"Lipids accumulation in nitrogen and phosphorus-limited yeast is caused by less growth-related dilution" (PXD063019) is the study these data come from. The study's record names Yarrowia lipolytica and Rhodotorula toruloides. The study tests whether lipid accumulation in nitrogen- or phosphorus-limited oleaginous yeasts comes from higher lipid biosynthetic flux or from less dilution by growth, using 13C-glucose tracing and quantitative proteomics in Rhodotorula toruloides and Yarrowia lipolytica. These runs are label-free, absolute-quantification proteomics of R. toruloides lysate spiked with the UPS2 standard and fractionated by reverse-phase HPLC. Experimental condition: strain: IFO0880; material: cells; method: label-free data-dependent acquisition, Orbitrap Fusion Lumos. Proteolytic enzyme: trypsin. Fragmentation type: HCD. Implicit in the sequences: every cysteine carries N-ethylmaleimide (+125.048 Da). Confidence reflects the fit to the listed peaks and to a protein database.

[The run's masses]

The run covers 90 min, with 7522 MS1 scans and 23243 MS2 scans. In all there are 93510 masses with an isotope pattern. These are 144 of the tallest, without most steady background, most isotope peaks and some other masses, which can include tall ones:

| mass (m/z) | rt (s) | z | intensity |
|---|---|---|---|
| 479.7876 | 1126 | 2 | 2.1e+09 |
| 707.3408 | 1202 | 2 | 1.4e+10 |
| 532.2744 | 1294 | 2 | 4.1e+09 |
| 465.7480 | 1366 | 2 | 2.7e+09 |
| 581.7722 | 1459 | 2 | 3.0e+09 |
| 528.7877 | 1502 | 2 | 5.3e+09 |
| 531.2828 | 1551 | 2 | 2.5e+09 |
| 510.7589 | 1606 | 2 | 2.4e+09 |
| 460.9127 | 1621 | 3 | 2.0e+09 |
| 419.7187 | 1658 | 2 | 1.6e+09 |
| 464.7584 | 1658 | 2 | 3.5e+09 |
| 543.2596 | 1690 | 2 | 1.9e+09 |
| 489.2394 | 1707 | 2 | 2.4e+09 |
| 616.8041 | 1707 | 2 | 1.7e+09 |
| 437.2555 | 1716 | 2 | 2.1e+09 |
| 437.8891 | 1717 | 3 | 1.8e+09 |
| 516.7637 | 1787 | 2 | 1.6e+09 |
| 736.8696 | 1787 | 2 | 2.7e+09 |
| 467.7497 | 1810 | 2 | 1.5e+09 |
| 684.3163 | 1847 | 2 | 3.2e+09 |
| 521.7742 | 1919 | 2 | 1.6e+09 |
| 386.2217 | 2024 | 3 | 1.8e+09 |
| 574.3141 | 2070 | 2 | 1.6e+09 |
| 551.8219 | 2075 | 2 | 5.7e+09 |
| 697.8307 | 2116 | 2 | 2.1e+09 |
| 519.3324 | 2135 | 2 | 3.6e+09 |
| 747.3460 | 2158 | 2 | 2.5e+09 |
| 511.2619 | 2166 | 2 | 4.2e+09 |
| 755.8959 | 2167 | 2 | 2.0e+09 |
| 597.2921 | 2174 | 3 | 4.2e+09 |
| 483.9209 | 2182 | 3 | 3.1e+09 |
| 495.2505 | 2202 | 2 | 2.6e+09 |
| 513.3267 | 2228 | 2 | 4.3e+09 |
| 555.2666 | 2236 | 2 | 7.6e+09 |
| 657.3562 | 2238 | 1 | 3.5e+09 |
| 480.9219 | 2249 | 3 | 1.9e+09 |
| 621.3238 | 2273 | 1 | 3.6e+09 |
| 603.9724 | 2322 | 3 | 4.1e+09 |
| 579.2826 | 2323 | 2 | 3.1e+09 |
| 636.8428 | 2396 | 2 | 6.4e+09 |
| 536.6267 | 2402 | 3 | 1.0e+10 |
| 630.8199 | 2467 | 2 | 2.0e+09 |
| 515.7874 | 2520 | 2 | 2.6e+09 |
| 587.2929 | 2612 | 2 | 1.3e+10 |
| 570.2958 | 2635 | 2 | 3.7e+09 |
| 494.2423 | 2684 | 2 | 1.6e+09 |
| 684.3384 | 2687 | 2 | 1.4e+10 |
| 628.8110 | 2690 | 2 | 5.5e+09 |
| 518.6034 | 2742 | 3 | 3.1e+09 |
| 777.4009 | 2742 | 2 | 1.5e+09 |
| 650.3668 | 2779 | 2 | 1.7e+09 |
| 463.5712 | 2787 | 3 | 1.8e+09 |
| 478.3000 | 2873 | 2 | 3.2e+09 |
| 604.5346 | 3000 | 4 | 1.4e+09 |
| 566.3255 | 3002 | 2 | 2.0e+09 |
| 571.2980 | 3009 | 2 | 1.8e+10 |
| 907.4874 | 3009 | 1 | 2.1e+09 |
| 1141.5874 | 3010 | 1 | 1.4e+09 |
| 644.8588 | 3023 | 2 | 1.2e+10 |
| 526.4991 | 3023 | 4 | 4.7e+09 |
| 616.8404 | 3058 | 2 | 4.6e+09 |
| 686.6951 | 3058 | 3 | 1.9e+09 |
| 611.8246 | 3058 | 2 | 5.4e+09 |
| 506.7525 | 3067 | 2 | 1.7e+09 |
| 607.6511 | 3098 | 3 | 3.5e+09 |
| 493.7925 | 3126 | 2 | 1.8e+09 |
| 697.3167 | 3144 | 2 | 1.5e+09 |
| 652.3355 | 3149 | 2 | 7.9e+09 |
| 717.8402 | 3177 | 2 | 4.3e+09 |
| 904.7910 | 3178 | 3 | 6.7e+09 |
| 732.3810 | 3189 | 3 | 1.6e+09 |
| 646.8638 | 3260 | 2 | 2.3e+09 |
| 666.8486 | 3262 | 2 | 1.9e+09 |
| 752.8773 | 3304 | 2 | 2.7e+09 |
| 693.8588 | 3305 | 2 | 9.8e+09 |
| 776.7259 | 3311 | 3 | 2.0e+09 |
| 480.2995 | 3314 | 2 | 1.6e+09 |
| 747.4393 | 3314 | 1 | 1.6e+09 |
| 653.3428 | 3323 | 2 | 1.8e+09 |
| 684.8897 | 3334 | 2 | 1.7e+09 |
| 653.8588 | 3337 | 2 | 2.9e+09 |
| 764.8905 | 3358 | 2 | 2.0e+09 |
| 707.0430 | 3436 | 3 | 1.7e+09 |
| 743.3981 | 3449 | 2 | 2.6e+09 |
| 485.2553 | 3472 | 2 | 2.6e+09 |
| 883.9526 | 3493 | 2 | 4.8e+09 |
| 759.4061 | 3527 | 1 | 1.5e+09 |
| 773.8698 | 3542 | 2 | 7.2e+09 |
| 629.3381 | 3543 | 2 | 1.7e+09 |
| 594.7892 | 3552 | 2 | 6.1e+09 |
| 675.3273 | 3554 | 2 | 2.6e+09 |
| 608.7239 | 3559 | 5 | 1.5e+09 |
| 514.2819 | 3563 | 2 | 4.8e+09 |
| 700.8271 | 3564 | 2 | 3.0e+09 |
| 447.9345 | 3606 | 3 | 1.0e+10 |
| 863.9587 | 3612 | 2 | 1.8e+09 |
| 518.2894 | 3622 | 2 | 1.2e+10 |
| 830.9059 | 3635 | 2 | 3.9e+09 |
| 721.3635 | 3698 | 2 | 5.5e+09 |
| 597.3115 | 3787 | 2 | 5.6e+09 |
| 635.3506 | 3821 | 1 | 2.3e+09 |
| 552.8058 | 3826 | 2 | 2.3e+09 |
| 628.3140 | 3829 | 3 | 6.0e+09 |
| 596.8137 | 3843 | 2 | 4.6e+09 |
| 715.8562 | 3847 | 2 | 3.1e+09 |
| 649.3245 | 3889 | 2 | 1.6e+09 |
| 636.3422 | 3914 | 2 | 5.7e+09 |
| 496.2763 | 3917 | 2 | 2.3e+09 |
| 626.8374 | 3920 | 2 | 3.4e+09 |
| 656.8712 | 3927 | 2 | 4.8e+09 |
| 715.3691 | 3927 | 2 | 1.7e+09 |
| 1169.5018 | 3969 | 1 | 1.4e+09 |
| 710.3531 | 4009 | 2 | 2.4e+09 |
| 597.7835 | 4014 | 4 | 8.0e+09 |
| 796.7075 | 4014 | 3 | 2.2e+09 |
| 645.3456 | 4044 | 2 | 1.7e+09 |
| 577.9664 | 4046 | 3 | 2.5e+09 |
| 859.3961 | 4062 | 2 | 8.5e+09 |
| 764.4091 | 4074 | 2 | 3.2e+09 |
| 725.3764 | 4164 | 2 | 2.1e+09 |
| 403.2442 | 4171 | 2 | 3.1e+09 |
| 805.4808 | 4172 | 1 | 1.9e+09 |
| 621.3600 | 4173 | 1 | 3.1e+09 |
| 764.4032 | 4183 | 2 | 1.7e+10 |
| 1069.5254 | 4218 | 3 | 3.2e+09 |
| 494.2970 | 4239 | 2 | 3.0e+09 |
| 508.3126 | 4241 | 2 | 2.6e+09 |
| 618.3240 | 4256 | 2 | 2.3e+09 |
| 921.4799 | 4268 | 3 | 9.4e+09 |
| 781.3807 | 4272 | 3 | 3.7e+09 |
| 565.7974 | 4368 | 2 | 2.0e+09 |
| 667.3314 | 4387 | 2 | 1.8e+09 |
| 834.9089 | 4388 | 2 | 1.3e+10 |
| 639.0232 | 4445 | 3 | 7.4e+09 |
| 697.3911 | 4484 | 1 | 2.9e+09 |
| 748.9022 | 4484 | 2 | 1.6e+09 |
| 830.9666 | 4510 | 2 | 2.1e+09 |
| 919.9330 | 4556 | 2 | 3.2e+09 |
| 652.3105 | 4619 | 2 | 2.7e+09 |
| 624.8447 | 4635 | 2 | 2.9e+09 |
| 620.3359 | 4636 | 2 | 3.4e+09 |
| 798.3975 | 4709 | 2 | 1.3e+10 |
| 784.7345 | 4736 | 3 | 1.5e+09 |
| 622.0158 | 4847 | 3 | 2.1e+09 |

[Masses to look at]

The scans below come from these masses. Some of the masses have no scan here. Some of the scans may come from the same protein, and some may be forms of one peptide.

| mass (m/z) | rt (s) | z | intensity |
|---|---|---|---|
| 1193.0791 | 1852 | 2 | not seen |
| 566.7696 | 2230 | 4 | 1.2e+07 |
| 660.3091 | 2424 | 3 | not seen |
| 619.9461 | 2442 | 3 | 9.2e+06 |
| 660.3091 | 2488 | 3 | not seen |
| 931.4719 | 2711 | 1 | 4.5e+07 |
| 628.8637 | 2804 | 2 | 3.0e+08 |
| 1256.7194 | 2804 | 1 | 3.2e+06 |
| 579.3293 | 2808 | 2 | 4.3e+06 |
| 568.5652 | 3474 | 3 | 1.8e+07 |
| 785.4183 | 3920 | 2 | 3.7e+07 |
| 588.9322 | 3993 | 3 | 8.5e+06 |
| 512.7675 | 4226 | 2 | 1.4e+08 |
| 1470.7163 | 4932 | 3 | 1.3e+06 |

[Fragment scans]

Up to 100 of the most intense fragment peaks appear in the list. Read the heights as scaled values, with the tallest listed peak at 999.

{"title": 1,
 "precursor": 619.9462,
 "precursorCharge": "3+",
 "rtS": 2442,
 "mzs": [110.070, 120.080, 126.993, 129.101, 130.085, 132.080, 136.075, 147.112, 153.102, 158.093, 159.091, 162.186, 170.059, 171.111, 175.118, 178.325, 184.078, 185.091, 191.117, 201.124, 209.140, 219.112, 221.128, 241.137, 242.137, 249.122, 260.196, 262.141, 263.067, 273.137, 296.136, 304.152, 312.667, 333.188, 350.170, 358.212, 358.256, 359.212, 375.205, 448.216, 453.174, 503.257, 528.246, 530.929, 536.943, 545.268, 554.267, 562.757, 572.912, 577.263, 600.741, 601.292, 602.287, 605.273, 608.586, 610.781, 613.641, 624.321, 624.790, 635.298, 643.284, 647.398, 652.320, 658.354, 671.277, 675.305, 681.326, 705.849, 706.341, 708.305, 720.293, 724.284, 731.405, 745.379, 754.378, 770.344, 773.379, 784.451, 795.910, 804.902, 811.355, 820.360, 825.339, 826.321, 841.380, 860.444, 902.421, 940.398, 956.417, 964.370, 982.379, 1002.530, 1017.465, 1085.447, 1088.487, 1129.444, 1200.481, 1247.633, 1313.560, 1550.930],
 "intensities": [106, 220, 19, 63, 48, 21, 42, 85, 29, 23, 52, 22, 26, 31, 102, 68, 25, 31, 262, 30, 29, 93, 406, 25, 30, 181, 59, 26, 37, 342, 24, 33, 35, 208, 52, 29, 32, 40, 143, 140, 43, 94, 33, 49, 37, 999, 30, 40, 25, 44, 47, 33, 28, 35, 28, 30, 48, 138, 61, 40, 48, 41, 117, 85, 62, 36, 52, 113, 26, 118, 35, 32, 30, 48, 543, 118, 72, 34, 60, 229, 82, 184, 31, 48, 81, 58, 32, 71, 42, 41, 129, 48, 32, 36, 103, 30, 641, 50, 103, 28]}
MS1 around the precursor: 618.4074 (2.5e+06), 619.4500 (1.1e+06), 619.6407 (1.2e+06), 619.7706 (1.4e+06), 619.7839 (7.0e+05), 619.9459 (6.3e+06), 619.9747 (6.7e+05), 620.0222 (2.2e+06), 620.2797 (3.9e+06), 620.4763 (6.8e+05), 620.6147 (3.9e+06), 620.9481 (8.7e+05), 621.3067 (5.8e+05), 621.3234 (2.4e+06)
Ranked matches:
1) AFEEGHVADEDIPDSAR, confident, 99%
From: PARP-type domain-containing protein (AAT19DRAFT_16651, A0A2T0A3Y2)
Ion assignments: 110.070 is Imm-H, 120.080 is Imm-F, 158.093 is y1-NH3+, 171.111 is VA internal, 175.118 is y1+, 191.117 is a2+, 219.112 is b2+, 273.137 is y5++, 333.188 is y3+, 448.216 is y4+, 453.174 is EEGH internal, 528.246 is y5-NH3+, 545.268 is y5+, 600.741 is b11++, 643.284 is a6+, 658.354 is y6+, 671.277 is b6+, 770.344 is b7+, 773.379 is y7+, 811.355 is y15-H2O++, 820.360 is y15++, 841.380 is b8+, 902.421 is y8+, 956.417 is b9+, 1085.447 is b10+, 1088.487 is y10+, 1200.481 is b11+, 1313.560 is b12+

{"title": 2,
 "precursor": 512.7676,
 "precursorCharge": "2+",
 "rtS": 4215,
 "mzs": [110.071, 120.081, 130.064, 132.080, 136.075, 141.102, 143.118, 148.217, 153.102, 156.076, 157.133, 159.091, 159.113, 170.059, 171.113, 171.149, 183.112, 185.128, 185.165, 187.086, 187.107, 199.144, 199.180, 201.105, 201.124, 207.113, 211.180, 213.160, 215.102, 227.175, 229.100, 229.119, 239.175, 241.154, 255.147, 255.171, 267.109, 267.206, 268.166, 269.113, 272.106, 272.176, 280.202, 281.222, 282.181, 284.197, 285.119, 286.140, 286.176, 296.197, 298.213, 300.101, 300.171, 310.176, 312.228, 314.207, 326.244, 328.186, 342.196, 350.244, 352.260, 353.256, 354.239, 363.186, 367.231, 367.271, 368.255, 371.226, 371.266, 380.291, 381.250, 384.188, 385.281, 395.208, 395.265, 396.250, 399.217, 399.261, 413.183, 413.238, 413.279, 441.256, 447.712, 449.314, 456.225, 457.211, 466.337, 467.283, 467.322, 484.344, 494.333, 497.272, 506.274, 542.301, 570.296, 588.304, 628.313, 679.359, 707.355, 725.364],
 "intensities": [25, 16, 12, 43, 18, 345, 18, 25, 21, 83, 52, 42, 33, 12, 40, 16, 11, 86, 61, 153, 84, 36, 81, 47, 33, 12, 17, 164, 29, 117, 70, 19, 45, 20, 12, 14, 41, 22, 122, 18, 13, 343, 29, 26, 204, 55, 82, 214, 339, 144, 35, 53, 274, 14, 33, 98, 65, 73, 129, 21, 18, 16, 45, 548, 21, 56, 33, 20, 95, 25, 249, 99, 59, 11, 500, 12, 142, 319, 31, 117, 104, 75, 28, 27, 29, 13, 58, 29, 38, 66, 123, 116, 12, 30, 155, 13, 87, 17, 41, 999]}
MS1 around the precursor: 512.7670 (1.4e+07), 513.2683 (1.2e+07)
Ranked matches:
1) LWPMIVEH, confident, 99%
From: Acyl-CoA N-acyltransferase (FGENESH: predicted gene_3.32, A0A0K3CAZ7)
Ion assignments: 110.071 is Imm-H, 156.076 is y1+, 159.091 is Imm-W, 267.109 is y2-H2O+, 272.176 is a2+, 285.119 is y2+, 300.171 is b2+, 363.186 is y6++, 384.188 is y3+, 441.256 is PMIV internal, 456.225 is y7++, 497.272 is y4+, 570.296 is PMIVE internal, 628.313 is y5+, 707.355 is y6-H2O+, 725.364 is y6+

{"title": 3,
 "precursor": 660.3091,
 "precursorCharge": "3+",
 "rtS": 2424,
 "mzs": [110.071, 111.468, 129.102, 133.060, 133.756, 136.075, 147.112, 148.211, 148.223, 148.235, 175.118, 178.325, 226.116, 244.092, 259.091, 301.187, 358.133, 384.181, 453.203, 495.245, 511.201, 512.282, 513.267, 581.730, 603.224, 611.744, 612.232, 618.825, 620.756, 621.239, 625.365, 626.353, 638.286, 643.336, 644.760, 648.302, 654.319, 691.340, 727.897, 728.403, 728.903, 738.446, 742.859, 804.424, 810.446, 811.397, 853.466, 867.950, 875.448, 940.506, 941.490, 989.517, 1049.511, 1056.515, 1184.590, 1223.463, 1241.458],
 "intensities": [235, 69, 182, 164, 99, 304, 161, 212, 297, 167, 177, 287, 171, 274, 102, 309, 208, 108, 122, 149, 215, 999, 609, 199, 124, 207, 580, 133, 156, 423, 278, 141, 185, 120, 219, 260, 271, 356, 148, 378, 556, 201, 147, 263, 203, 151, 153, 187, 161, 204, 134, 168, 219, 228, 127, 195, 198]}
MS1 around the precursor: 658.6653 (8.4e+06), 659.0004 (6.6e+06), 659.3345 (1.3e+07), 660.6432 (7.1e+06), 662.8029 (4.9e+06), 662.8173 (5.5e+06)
Ranked matches:
1) EEVHHYQ[+0.9840]DSDLLPNGPK, leaning, 65%
2) none of these, doubtful, 35%
From: Pyruvate dehydrogenase E1 component subunit alpha (RHTO0S_18e00540g, A0A061BKJ2), if the peptide is right
Ion assignments: 110.071 is Imm-H, 129.102 is y1-H2O+, 136.075 is Imm-Y, 147.112 is y1+, 259.091 is b2+, 301.187 is y3+, 511.201 is b8-H2O++, 512.282 is y5+, 612.232 is b10-H2O++, 621.239 is b10++, 625.365 is y6+, 654.319 is prec-H2O+++, 738.446 is y7+, 742.859 is y13++, 811.397 is y14++, 853.466 is y8+, 940.506 is y9+, 1184.590 is y11+, 1223.463 is b10-H2O+, 1241.458 is b10+

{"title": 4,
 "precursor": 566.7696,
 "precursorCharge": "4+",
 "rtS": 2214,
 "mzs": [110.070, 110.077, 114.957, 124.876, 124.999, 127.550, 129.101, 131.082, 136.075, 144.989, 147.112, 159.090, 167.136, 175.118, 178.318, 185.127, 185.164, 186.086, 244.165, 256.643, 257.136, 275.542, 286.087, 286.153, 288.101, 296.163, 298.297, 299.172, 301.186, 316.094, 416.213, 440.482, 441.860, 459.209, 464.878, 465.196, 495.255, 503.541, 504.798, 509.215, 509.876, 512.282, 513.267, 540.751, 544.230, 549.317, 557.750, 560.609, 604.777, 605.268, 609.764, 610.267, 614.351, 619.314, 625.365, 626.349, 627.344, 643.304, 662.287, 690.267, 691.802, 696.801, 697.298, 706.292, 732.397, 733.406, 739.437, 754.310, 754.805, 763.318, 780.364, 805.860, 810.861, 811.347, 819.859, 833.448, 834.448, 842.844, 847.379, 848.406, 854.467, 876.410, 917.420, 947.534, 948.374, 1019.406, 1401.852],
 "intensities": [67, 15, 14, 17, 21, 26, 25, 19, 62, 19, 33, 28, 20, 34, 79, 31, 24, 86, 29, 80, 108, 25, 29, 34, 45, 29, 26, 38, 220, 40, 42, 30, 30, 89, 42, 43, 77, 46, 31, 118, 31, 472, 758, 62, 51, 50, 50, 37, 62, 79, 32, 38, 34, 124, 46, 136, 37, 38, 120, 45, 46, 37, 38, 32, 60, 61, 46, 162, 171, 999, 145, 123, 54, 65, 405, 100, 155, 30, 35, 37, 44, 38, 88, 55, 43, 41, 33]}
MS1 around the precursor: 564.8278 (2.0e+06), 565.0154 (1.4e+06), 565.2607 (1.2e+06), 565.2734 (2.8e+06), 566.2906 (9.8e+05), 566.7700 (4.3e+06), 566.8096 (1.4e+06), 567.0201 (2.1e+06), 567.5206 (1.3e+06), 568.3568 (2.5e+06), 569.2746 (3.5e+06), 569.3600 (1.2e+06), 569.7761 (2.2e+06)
Ranked matches:
1) EREEVHHYQDSDLLPN[+0.9840]GPK, confident, 99%
From: Pyruvate dehydrogenase E1 component subunit alpha (RHTO0S_18e00540g, A0A061BKJ2)
Ion assignments: 110.070 is Imm-H, 129.101 is y1-H2O+, 136.075 is Imm-Y, 147.112 is y1+, 244.165 is y2+, 257.136 is y5++, 286.153 is b2+, 301.186 is y3+, 416.213 is y4+, 441.860 is b10+++, 459.209 is b7++, 509.215 is b12+++, 513.267 is y5+, 540.751 is b8++, 544.230 is b4+, 604.777 is b9++, 626.349 is y6+, 643.304 is b5+, 662.287 is b10++, 696.801 is b11-H2O++, 697.298 is b11-NH3++, 739.437 is y7+, 754.310 is b12-H2O++, 754.805 is b12-NH3++, 763.318 is b12++, 780.364 is b6+, 810.861 is b13-H2O++, 811.347 is b13-NH3++, 819.859 is b13++, 854.467 is y8+, 876.410 is b14++, 917.420 is b7+

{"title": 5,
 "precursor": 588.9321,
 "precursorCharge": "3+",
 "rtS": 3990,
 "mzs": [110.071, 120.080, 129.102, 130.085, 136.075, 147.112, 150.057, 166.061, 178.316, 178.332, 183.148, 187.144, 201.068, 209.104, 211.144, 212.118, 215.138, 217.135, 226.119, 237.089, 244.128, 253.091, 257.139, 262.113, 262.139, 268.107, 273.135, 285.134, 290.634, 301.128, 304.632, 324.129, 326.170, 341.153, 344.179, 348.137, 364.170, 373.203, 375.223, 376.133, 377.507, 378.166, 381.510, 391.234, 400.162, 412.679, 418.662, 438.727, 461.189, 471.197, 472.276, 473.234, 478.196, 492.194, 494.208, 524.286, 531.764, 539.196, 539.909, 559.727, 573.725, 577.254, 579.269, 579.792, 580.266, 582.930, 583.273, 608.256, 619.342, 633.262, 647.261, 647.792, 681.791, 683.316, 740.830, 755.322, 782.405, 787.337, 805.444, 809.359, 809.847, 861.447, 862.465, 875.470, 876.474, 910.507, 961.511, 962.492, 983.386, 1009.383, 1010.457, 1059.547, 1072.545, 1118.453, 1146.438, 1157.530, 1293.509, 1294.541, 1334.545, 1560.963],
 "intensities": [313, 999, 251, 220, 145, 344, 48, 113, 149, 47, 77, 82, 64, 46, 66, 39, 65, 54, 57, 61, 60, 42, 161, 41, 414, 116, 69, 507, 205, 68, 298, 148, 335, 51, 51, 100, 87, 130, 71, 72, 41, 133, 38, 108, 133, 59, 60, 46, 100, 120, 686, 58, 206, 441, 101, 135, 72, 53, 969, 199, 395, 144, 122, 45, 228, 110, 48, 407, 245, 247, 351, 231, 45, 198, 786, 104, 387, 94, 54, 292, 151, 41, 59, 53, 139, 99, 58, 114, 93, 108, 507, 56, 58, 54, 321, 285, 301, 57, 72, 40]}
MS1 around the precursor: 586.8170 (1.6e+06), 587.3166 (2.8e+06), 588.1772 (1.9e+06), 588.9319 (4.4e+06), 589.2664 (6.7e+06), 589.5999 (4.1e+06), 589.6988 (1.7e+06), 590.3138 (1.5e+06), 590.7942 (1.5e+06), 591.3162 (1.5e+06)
Ranked matches:
1) FHDAHFCYFPLDK, confident, 99%
From: FGENESH: predicted gene_2.592 protein (FGENESH: predicted gene_2.592, A0A0K3CA84)
Ion assignments: 110.071 is Imm-H, 120.080 is Imm-F, 129.102 is y1-H2O+, 130.085 is y1-NH3+, 136.075 is Imm-Y, 147.112 is y1+, 183.148 is PL-CO internal, 209.104 is AH internal, 211.144 is PL internal, 244.128 is y2-H2O+, 253.091 is HD internal, 257.139 is a2+, 262.139 is y2+, 285.134 is b2+, 304.632 is b5++, 324.129 is HDA internal, 326.170 is PLD internal, 348.137 is FC-CO internal, 375.223 is y3+, 376.133 is FC internal, 378.166 is b6++, 400.162 is b3+, 461.189 is HDAH internal, 471.197 is b4+, 472.276 is y4+, 492.194 is b7++, 539.196 is FCY internal, 539.909 is y12+++, 573.725 is b8++, 579.269 is y8++, 582.930 is prec-H2O+++, 608.256 is b5+, 619.342 is y5+, 647.261 is b9++, 647.792 is y9++, 683.316 is y10++, 740.830 is y11++, 755.322 is b6+, 782.405 is y6+, 809.359 is y12++, 809.847 is b12++, 983.386 is b7+, 1010.457 is y7+, 1118.453 is a8+, 1146.438 is b8+, 1157.530 is y8+, 1293.509 is b9+

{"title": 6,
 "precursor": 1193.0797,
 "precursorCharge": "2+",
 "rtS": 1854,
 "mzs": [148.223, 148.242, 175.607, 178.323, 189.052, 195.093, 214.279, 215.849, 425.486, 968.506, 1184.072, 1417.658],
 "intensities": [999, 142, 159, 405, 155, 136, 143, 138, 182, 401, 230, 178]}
Ranked matches:
1) LAFEPAEPLSSFQARMSSSSSR, tentative, 45%
2) none of these, tentative, 55%
From: Uncharacterized protein (Rt10032_c12g4886, A0A511KKF8), if the peptide is right
Ion assignments: 968.506 is b9+, 1184.072 is prec-H2O++, 1417.658 is y13+

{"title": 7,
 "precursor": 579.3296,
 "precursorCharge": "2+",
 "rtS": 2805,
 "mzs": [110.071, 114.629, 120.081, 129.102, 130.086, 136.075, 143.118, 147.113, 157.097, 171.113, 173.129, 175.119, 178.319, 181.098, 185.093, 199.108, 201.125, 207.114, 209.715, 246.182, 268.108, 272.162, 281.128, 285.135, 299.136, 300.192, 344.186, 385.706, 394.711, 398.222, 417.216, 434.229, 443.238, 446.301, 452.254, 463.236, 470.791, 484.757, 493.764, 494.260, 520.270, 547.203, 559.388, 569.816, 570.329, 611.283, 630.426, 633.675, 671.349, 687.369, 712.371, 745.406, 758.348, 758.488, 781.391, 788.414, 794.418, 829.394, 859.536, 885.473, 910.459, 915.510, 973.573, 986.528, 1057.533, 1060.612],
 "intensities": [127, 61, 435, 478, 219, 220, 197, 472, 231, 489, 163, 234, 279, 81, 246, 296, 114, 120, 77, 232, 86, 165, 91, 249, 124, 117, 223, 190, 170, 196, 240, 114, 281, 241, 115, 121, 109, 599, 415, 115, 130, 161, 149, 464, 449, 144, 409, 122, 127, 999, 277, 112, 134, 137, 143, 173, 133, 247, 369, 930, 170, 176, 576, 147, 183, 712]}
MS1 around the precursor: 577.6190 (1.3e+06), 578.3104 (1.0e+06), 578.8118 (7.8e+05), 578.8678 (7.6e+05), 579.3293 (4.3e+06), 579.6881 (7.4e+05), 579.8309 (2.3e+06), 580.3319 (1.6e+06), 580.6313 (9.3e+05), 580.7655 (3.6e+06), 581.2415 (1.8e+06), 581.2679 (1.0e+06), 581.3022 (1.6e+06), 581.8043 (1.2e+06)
Ranked matches:
1) PSNTQAISLVK, confident, 99%
From: Glycerol-3-phosphate dehydrogenase [NAD(+)] (FGENESH: predicted gene_2.221, A0A0K3CDD5)
Ion assignments: 129.102 is y1-H2O+, 130.086 is y1-NH3+, 147.113 is y1+, 157.097 is a2+, 185.093 is b2+, 246.182 is y2+, 272.162 is AIS internal, 281.128 is b3-H2O+, 299.136 is b3+, 446.301 is y4+, 559.388 is y5+, 570.329 is prec-H2O++, 630.426 is y6+, 712.371 is b7+, 758.488 is y7+, 781.391 is b8-H2O+, 859.536 is y8+, 973.573 is y9+, 1060.612 is y10+

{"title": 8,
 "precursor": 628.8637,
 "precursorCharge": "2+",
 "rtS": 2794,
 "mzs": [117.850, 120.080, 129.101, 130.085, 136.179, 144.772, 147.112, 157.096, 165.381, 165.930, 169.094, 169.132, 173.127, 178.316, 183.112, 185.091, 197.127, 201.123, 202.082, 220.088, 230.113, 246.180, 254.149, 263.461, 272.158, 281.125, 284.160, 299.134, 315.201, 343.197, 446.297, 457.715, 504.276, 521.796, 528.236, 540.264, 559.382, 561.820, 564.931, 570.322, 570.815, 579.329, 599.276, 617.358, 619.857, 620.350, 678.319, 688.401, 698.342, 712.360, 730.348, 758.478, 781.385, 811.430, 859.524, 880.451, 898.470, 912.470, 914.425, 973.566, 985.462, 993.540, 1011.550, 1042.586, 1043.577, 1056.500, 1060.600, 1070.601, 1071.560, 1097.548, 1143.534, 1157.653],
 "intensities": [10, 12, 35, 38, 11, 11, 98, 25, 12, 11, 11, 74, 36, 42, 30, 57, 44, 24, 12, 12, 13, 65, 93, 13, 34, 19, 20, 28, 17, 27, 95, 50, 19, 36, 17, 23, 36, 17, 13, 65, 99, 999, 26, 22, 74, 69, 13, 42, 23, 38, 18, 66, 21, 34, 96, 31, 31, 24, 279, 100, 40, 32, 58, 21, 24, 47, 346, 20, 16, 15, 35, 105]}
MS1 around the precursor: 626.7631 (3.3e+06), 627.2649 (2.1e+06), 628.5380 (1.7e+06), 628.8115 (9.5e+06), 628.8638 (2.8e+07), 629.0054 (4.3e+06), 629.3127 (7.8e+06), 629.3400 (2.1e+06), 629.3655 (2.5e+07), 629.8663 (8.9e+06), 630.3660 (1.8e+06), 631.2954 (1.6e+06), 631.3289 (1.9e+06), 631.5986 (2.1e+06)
Against scan 7, the neutral mass is about 99.07 Da heavier. Shared peaks include scan 7's y1+, y2+, y4+, y5+, y7+, y8+, y9+ and y10+. Shifted by that mass: that scan's b2+ to 284.160 (b3+ here), b7+ to 811.430 (b8+ here).
Ranked matches:
1) VPSNTQAISLVK, confident, 99%
From: Glycerol-3-phosphate dehydrogenase [NAD(+)] (FGENESH: predicted gene_2.221, A0A0K3CDD5)
Ion assignments: 129.101 is y1-H2O+, 130.085 is y1-NH3+, 147.112 is y1+, 157.096 is PS-CO internal, 169.132 is a2+, 185.091 is PS internal, 197.127 is b2+, 202.082 is SN internal, 230.113 is TQ internal, 246.180 is y2+, 281.125 is PSN-H2O internal, 284.160 is b3+, 299.134 is PSN internal, 446.297 is y4+, 521.796 is y10-H2O++, 559.382 is y5+, 570.322 is y11-H2O++, 570.815 is y11-NH3++, 579.329 is y11++, 599.276 is PSNTQA internal, 619.857 is prec-H2O++, 620.350 is prec-NH3++, 698.342 is b7+, 758.478 is y7+, 811.430 is b8+, 859.524 is y8+, 880.451 is b9-H2O+, 898.470 is b9+, 973.566 is y9+, 993.540 is b10-H2O+, 1011.550 is b10+, 1042.586 is y10-H2O+, 1043.577 is y10-NH3+, 1060.600 is y10+, 1157.653 is y11+
Probably mixed in: LSAAPSFYSADK (2+, m/z 628.81): 201.123 is b2+, 272.158 is b3+, 343.197 is b4+, 914.425 is y8+, 985.462 is y9+, 1056.500 is y10+, 1143.534 is y11+

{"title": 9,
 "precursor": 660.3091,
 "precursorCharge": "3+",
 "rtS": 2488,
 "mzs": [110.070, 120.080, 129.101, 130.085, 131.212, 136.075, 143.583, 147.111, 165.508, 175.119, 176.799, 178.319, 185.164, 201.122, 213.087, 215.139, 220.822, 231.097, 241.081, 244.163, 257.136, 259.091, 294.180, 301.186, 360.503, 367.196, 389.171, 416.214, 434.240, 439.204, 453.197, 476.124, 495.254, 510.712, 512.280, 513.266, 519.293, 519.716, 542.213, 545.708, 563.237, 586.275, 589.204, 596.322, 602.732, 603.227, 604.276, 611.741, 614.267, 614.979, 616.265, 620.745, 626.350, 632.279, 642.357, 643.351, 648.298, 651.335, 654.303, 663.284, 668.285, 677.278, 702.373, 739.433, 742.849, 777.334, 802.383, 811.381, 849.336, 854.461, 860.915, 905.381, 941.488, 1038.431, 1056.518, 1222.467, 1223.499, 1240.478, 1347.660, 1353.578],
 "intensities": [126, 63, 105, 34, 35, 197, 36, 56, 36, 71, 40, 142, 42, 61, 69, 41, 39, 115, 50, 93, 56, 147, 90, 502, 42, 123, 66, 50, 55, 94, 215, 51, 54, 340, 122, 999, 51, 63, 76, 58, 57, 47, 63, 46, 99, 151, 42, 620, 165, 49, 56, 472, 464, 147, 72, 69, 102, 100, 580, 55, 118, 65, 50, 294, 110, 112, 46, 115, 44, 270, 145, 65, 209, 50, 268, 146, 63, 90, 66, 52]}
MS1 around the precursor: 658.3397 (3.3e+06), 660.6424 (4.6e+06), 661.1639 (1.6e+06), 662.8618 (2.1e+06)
Relative to scan 4, the neutral mass is about 285.14 Da lighter. The peaks in common include scan 4's y2+, y3+, y4+, y5+, y5++, y6+, y7+ and y8+. Moved by the same mass, divided by the ion's charge: scan 4's b4+ to 259.091 (b2+ here), b7+ to 632.279 (b5+ here), b10++ to 519.716 (b8++ here), b12++ to 620.745 (b10++ here), b13++ to 677.278 (b11++ here).
Ranked matches:
1) EEVHHYQDSDLLPN[+0.9840]GPK, confident, 99%
From: Pyruvate dehydrogenase E1 component subunit alpha (RHTO0S_18e00540g, A0A061BKJ2)
Ion assignments: 110.070 is Imm-H, 129.101 is y1-H2O+, 130.085 is y1-NH3+, 136.075 is Imm-Y, 147.111 is y1+, 213.087 is PN[+0.9840] internal, 231.097 is a2+, 241.081 is b2-H2O+, 244.163 is y2+, 257.136 is y5++, 259.091 is b2+, 301.186 is y3+, 389.171 is b6-H2O++, 416.214 is y4+, 453.197 is b7-H2O++, 510.712 is b8-H2O++, 513.266 is y5+, 519.716 is b8++, 563.237 is b9++, 611.741 is b10-H2O++, 614.267 is b5-H2O+, 620.745 is b10++, 626.350 is y6+, 632.279 is b5+, 654.303 is prec-H2O+++, 668.285 is b11-H2O++, 677.278 is b11++, 739.433 is y7+, 742.849 is y13++, 777.334 is b6-H2O+, 802.383 is y14-H2O++, 811.381 is y14++, 854.461 is y8+, 860.915 is y15++, 905.381 is b7-H2O+, 941.488 is y9+, 1038.431 is b8+, 1056.518 is y10+, 1222.467 is b10-H2O+, 1240.478 is b10+, 1347.660 is y12+, 1353.578 is b11+

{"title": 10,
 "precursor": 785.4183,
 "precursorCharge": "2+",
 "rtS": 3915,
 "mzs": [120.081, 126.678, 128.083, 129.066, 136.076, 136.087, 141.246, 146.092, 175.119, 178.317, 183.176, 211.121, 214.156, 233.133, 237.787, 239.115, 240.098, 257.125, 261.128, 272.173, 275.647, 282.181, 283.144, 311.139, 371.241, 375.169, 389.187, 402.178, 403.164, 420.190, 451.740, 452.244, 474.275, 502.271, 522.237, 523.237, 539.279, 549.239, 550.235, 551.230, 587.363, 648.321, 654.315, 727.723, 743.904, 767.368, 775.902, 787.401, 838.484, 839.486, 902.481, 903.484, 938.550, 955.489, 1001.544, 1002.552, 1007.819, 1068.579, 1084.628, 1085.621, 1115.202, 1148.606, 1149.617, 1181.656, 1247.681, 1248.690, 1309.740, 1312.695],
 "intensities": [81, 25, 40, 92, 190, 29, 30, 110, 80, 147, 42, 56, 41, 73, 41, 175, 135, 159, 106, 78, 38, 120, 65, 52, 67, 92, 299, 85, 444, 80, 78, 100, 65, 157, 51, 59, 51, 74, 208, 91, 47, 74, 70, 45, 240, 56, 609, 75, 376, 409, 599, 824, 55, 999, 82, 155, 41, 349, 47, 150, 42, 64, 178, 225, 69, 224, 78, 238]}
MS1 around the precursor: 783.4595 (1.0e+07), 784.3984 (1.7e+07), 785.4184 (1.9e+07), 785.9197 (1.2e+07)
Ranked matches:
1) M[+15.9949]LQILPATAEDVPR, confident, 99%
From: Acyl-CoA N-acyltransferase (FGENESH: predicted gene_3.32, A0A0K3CAZ7)
Ion assignments: 175.119 is y1+, 233.133 is a2+, 261.128 is b2+, 272.173 is y2+, 282.181 is LPA internal, 371.241 is y3+, 389.187 is b3+, 474.275 is a4+, 502.271 is b4+, 787.401 is y7+, 955.489 is y9+, 1068.579 is y10+, 1181.656 is y11+

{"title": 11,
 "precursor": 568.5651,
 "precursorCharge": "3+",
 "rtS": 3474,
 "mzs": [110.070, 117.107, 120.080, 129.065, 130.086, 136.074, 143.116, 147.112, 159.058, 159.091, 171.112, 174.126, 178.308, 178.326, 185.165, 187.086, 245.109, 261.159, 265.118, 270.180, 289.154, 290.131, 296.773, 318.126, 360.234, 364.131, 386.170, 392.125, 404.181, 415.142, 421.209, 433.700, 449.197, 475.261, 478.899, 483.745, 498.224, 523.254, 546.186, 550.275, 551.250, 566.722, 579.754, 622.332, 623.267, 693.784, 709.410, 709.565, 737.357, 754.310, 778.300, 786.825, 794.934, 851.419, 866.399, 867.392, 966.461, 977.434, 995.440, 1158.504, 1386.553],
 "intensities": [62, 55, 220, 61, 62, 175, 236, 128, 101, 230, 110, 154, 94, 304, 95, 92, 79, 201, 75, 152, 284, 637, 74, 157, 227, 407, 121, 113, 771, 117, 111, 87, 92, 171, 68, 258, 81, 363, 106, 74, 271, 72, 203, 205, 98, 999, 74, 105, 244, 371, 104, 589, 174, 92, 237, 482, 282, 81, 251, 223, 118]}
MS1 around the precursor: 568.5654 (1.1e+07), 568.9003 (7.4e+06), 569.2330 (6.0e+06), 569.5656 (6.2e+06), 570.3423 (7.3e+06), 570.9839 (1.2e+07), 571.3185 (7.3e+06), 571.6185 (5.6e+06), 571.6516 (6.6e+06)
Ranked matches:
1) MWCYEEDFDGRK, confident, 99%
From: Glycerol-3-phosphate dehydrogenase [NAD(+)] (FGENESH: predicted gene_2.221, A0A0K3CDD5)
Ion assignments: 120.080 is Imm-F, 130.086 is y1-NH3+, 136.074 is Imm-Y, 147.112 is y1+, 159.091 is Imm-W, 290.131 is a2+, 318.126 is b2+, 360.234 is y3+, 364.131 is CY-CO internal, 392.125 is CY internal, 415.142 is WC internal, 433.700 is y7++, 475.261 is y4+, 498.224 is y8++, 546.186 is b3+, 579.754 is y9++, 622.332 is y5+, 693.784 is y10++, 737.357 is y6+, 778.300 is y11-NH3++, 786.825 is y11++, 866.399 is y7+, 977.434 is y8-H2O+, 995.440 is y8+, 1158.504 is y9+, 1386.553 is y10+
Probably mixed in: GIVIMMTDEK (2+, m/z 568.79): 171.112 is b2+, 270.180 is b3+, 623.267 is y5+, 754.310 is y6+, 867.392 is y7+, 966.461 is y8+

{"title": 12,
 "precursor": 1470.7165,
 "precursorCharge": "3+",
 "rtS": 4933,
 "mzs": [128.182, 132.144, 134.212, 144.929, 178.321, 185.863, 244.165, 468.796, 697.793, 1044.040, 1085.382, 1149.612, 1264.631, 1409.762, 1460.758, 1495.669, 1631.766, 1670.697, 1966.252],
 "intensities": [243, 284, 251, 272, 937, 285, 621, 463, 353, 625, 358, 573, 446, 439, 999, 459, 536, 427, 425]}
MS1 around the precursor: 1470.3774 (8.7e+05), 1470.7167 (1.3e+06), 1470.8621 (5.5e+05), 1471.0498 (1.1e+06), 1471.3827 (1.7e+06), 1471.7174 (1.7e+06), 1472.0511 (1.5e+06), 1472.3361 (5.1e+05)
Ranked matches: unidentified

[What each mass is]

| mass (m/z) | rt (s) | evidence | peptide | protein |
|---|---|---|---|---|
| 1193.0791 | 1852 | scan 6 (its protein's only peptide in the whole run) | LAFEPAEPLSSFQARMSSSSSR (only a guess) | Uncharacterized protein (A0A511KKF8), if the peptide is right (rests on one peptide) |
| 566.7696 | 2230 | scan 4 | EREEVHHYQDSDLLPN[+0.9840]GPK | Pyruvate dehydrogenase E1 component subunit alpha (A0A061BKJ2) |
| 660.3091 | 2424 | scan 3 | EEVHHYQ[+0.9840]DSDLLPNGPK (uncertain) | Pyruvate dehydrogenase E1 component subunit alpha (A0A061BKJ2), if the peptide is right |
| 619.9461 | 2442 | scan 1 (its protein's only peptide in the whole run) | AFEEGHVADEDIPDSAR | PARP-type domain-containing protein (A0A2T0A3Y2) (rests on one peptide) |
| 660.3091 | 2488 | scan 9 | EEVHHYQDSDLLPN[+0.9840]GPK | Pyruvate dehydrogenase E1 component subunit alpha (A0A061BKJ2) |
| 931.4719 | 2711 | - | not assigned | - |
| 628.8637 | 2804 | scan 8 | VPSNTQAISLVK | Glycerol-3-phosphate dehydrogenase [NAD(+)] (A0A0K3CDD5) |
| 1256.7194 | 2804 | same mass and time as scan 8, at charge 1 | VPSNTQAISLVK | Glycerol-3-phosphate dehydrogenase [NAD(+)] (A0A0K3CDD5) |
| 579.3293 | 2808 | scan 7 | PSNTQAISLVK | Glycerol-3-phosphate dehydrogenase [NAD(+)] (A0A0K3CDD5) |
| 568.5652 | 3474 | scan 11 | MWCYEEDFDGRK | Glycerol-3-phosphate dehydrogenase [NAD(+)] (A0A0K3CDD5) |
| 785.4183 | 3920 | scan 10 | M[+15.9949]LQILPATAEDVPR | Acyl-CoA N-acyltransferase (A0A0K3CAZ7) |
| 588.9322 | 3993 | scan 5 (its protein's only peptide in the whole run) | FHDAHFCYFPLDK | FGENESH: predicted gene_2.592 protein (A0A0K3CA84) (rests on one peptide) |
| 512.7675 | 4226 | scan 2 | LWPMIVEH | Acyl-CoA N-acyltransferase (A0A0K3CAZ7) |
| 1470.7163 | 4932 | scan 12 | not assigned | - |

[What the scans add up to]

- Scans 2 and 10: 2 peptides of Acyl-CoA N-acyltransferase (FGENESH: predicted gene_3.32, A0A0K3CAZ7). These scans cover residues 1-14 and 392-399 of its 402 residues.
- Scans 4 and 9: 2 peptides of Pyruvate dehydrogenase E1 component subunit alpha (RHTO0S_18e00540g, A0A061BKJ2). These scans cover residues 394-412 of its 429 residues. Scan 3 may belong here too.
- Scans 7, 8 and 11: 3 peptides of Glycerol-3-phosphate dehydrogenase [NAD(+)] (FGENESH: predicted gene_2.221, A0A0K3CDD5). These scans cover residues 47-58 and 118-129 of its 351 residues.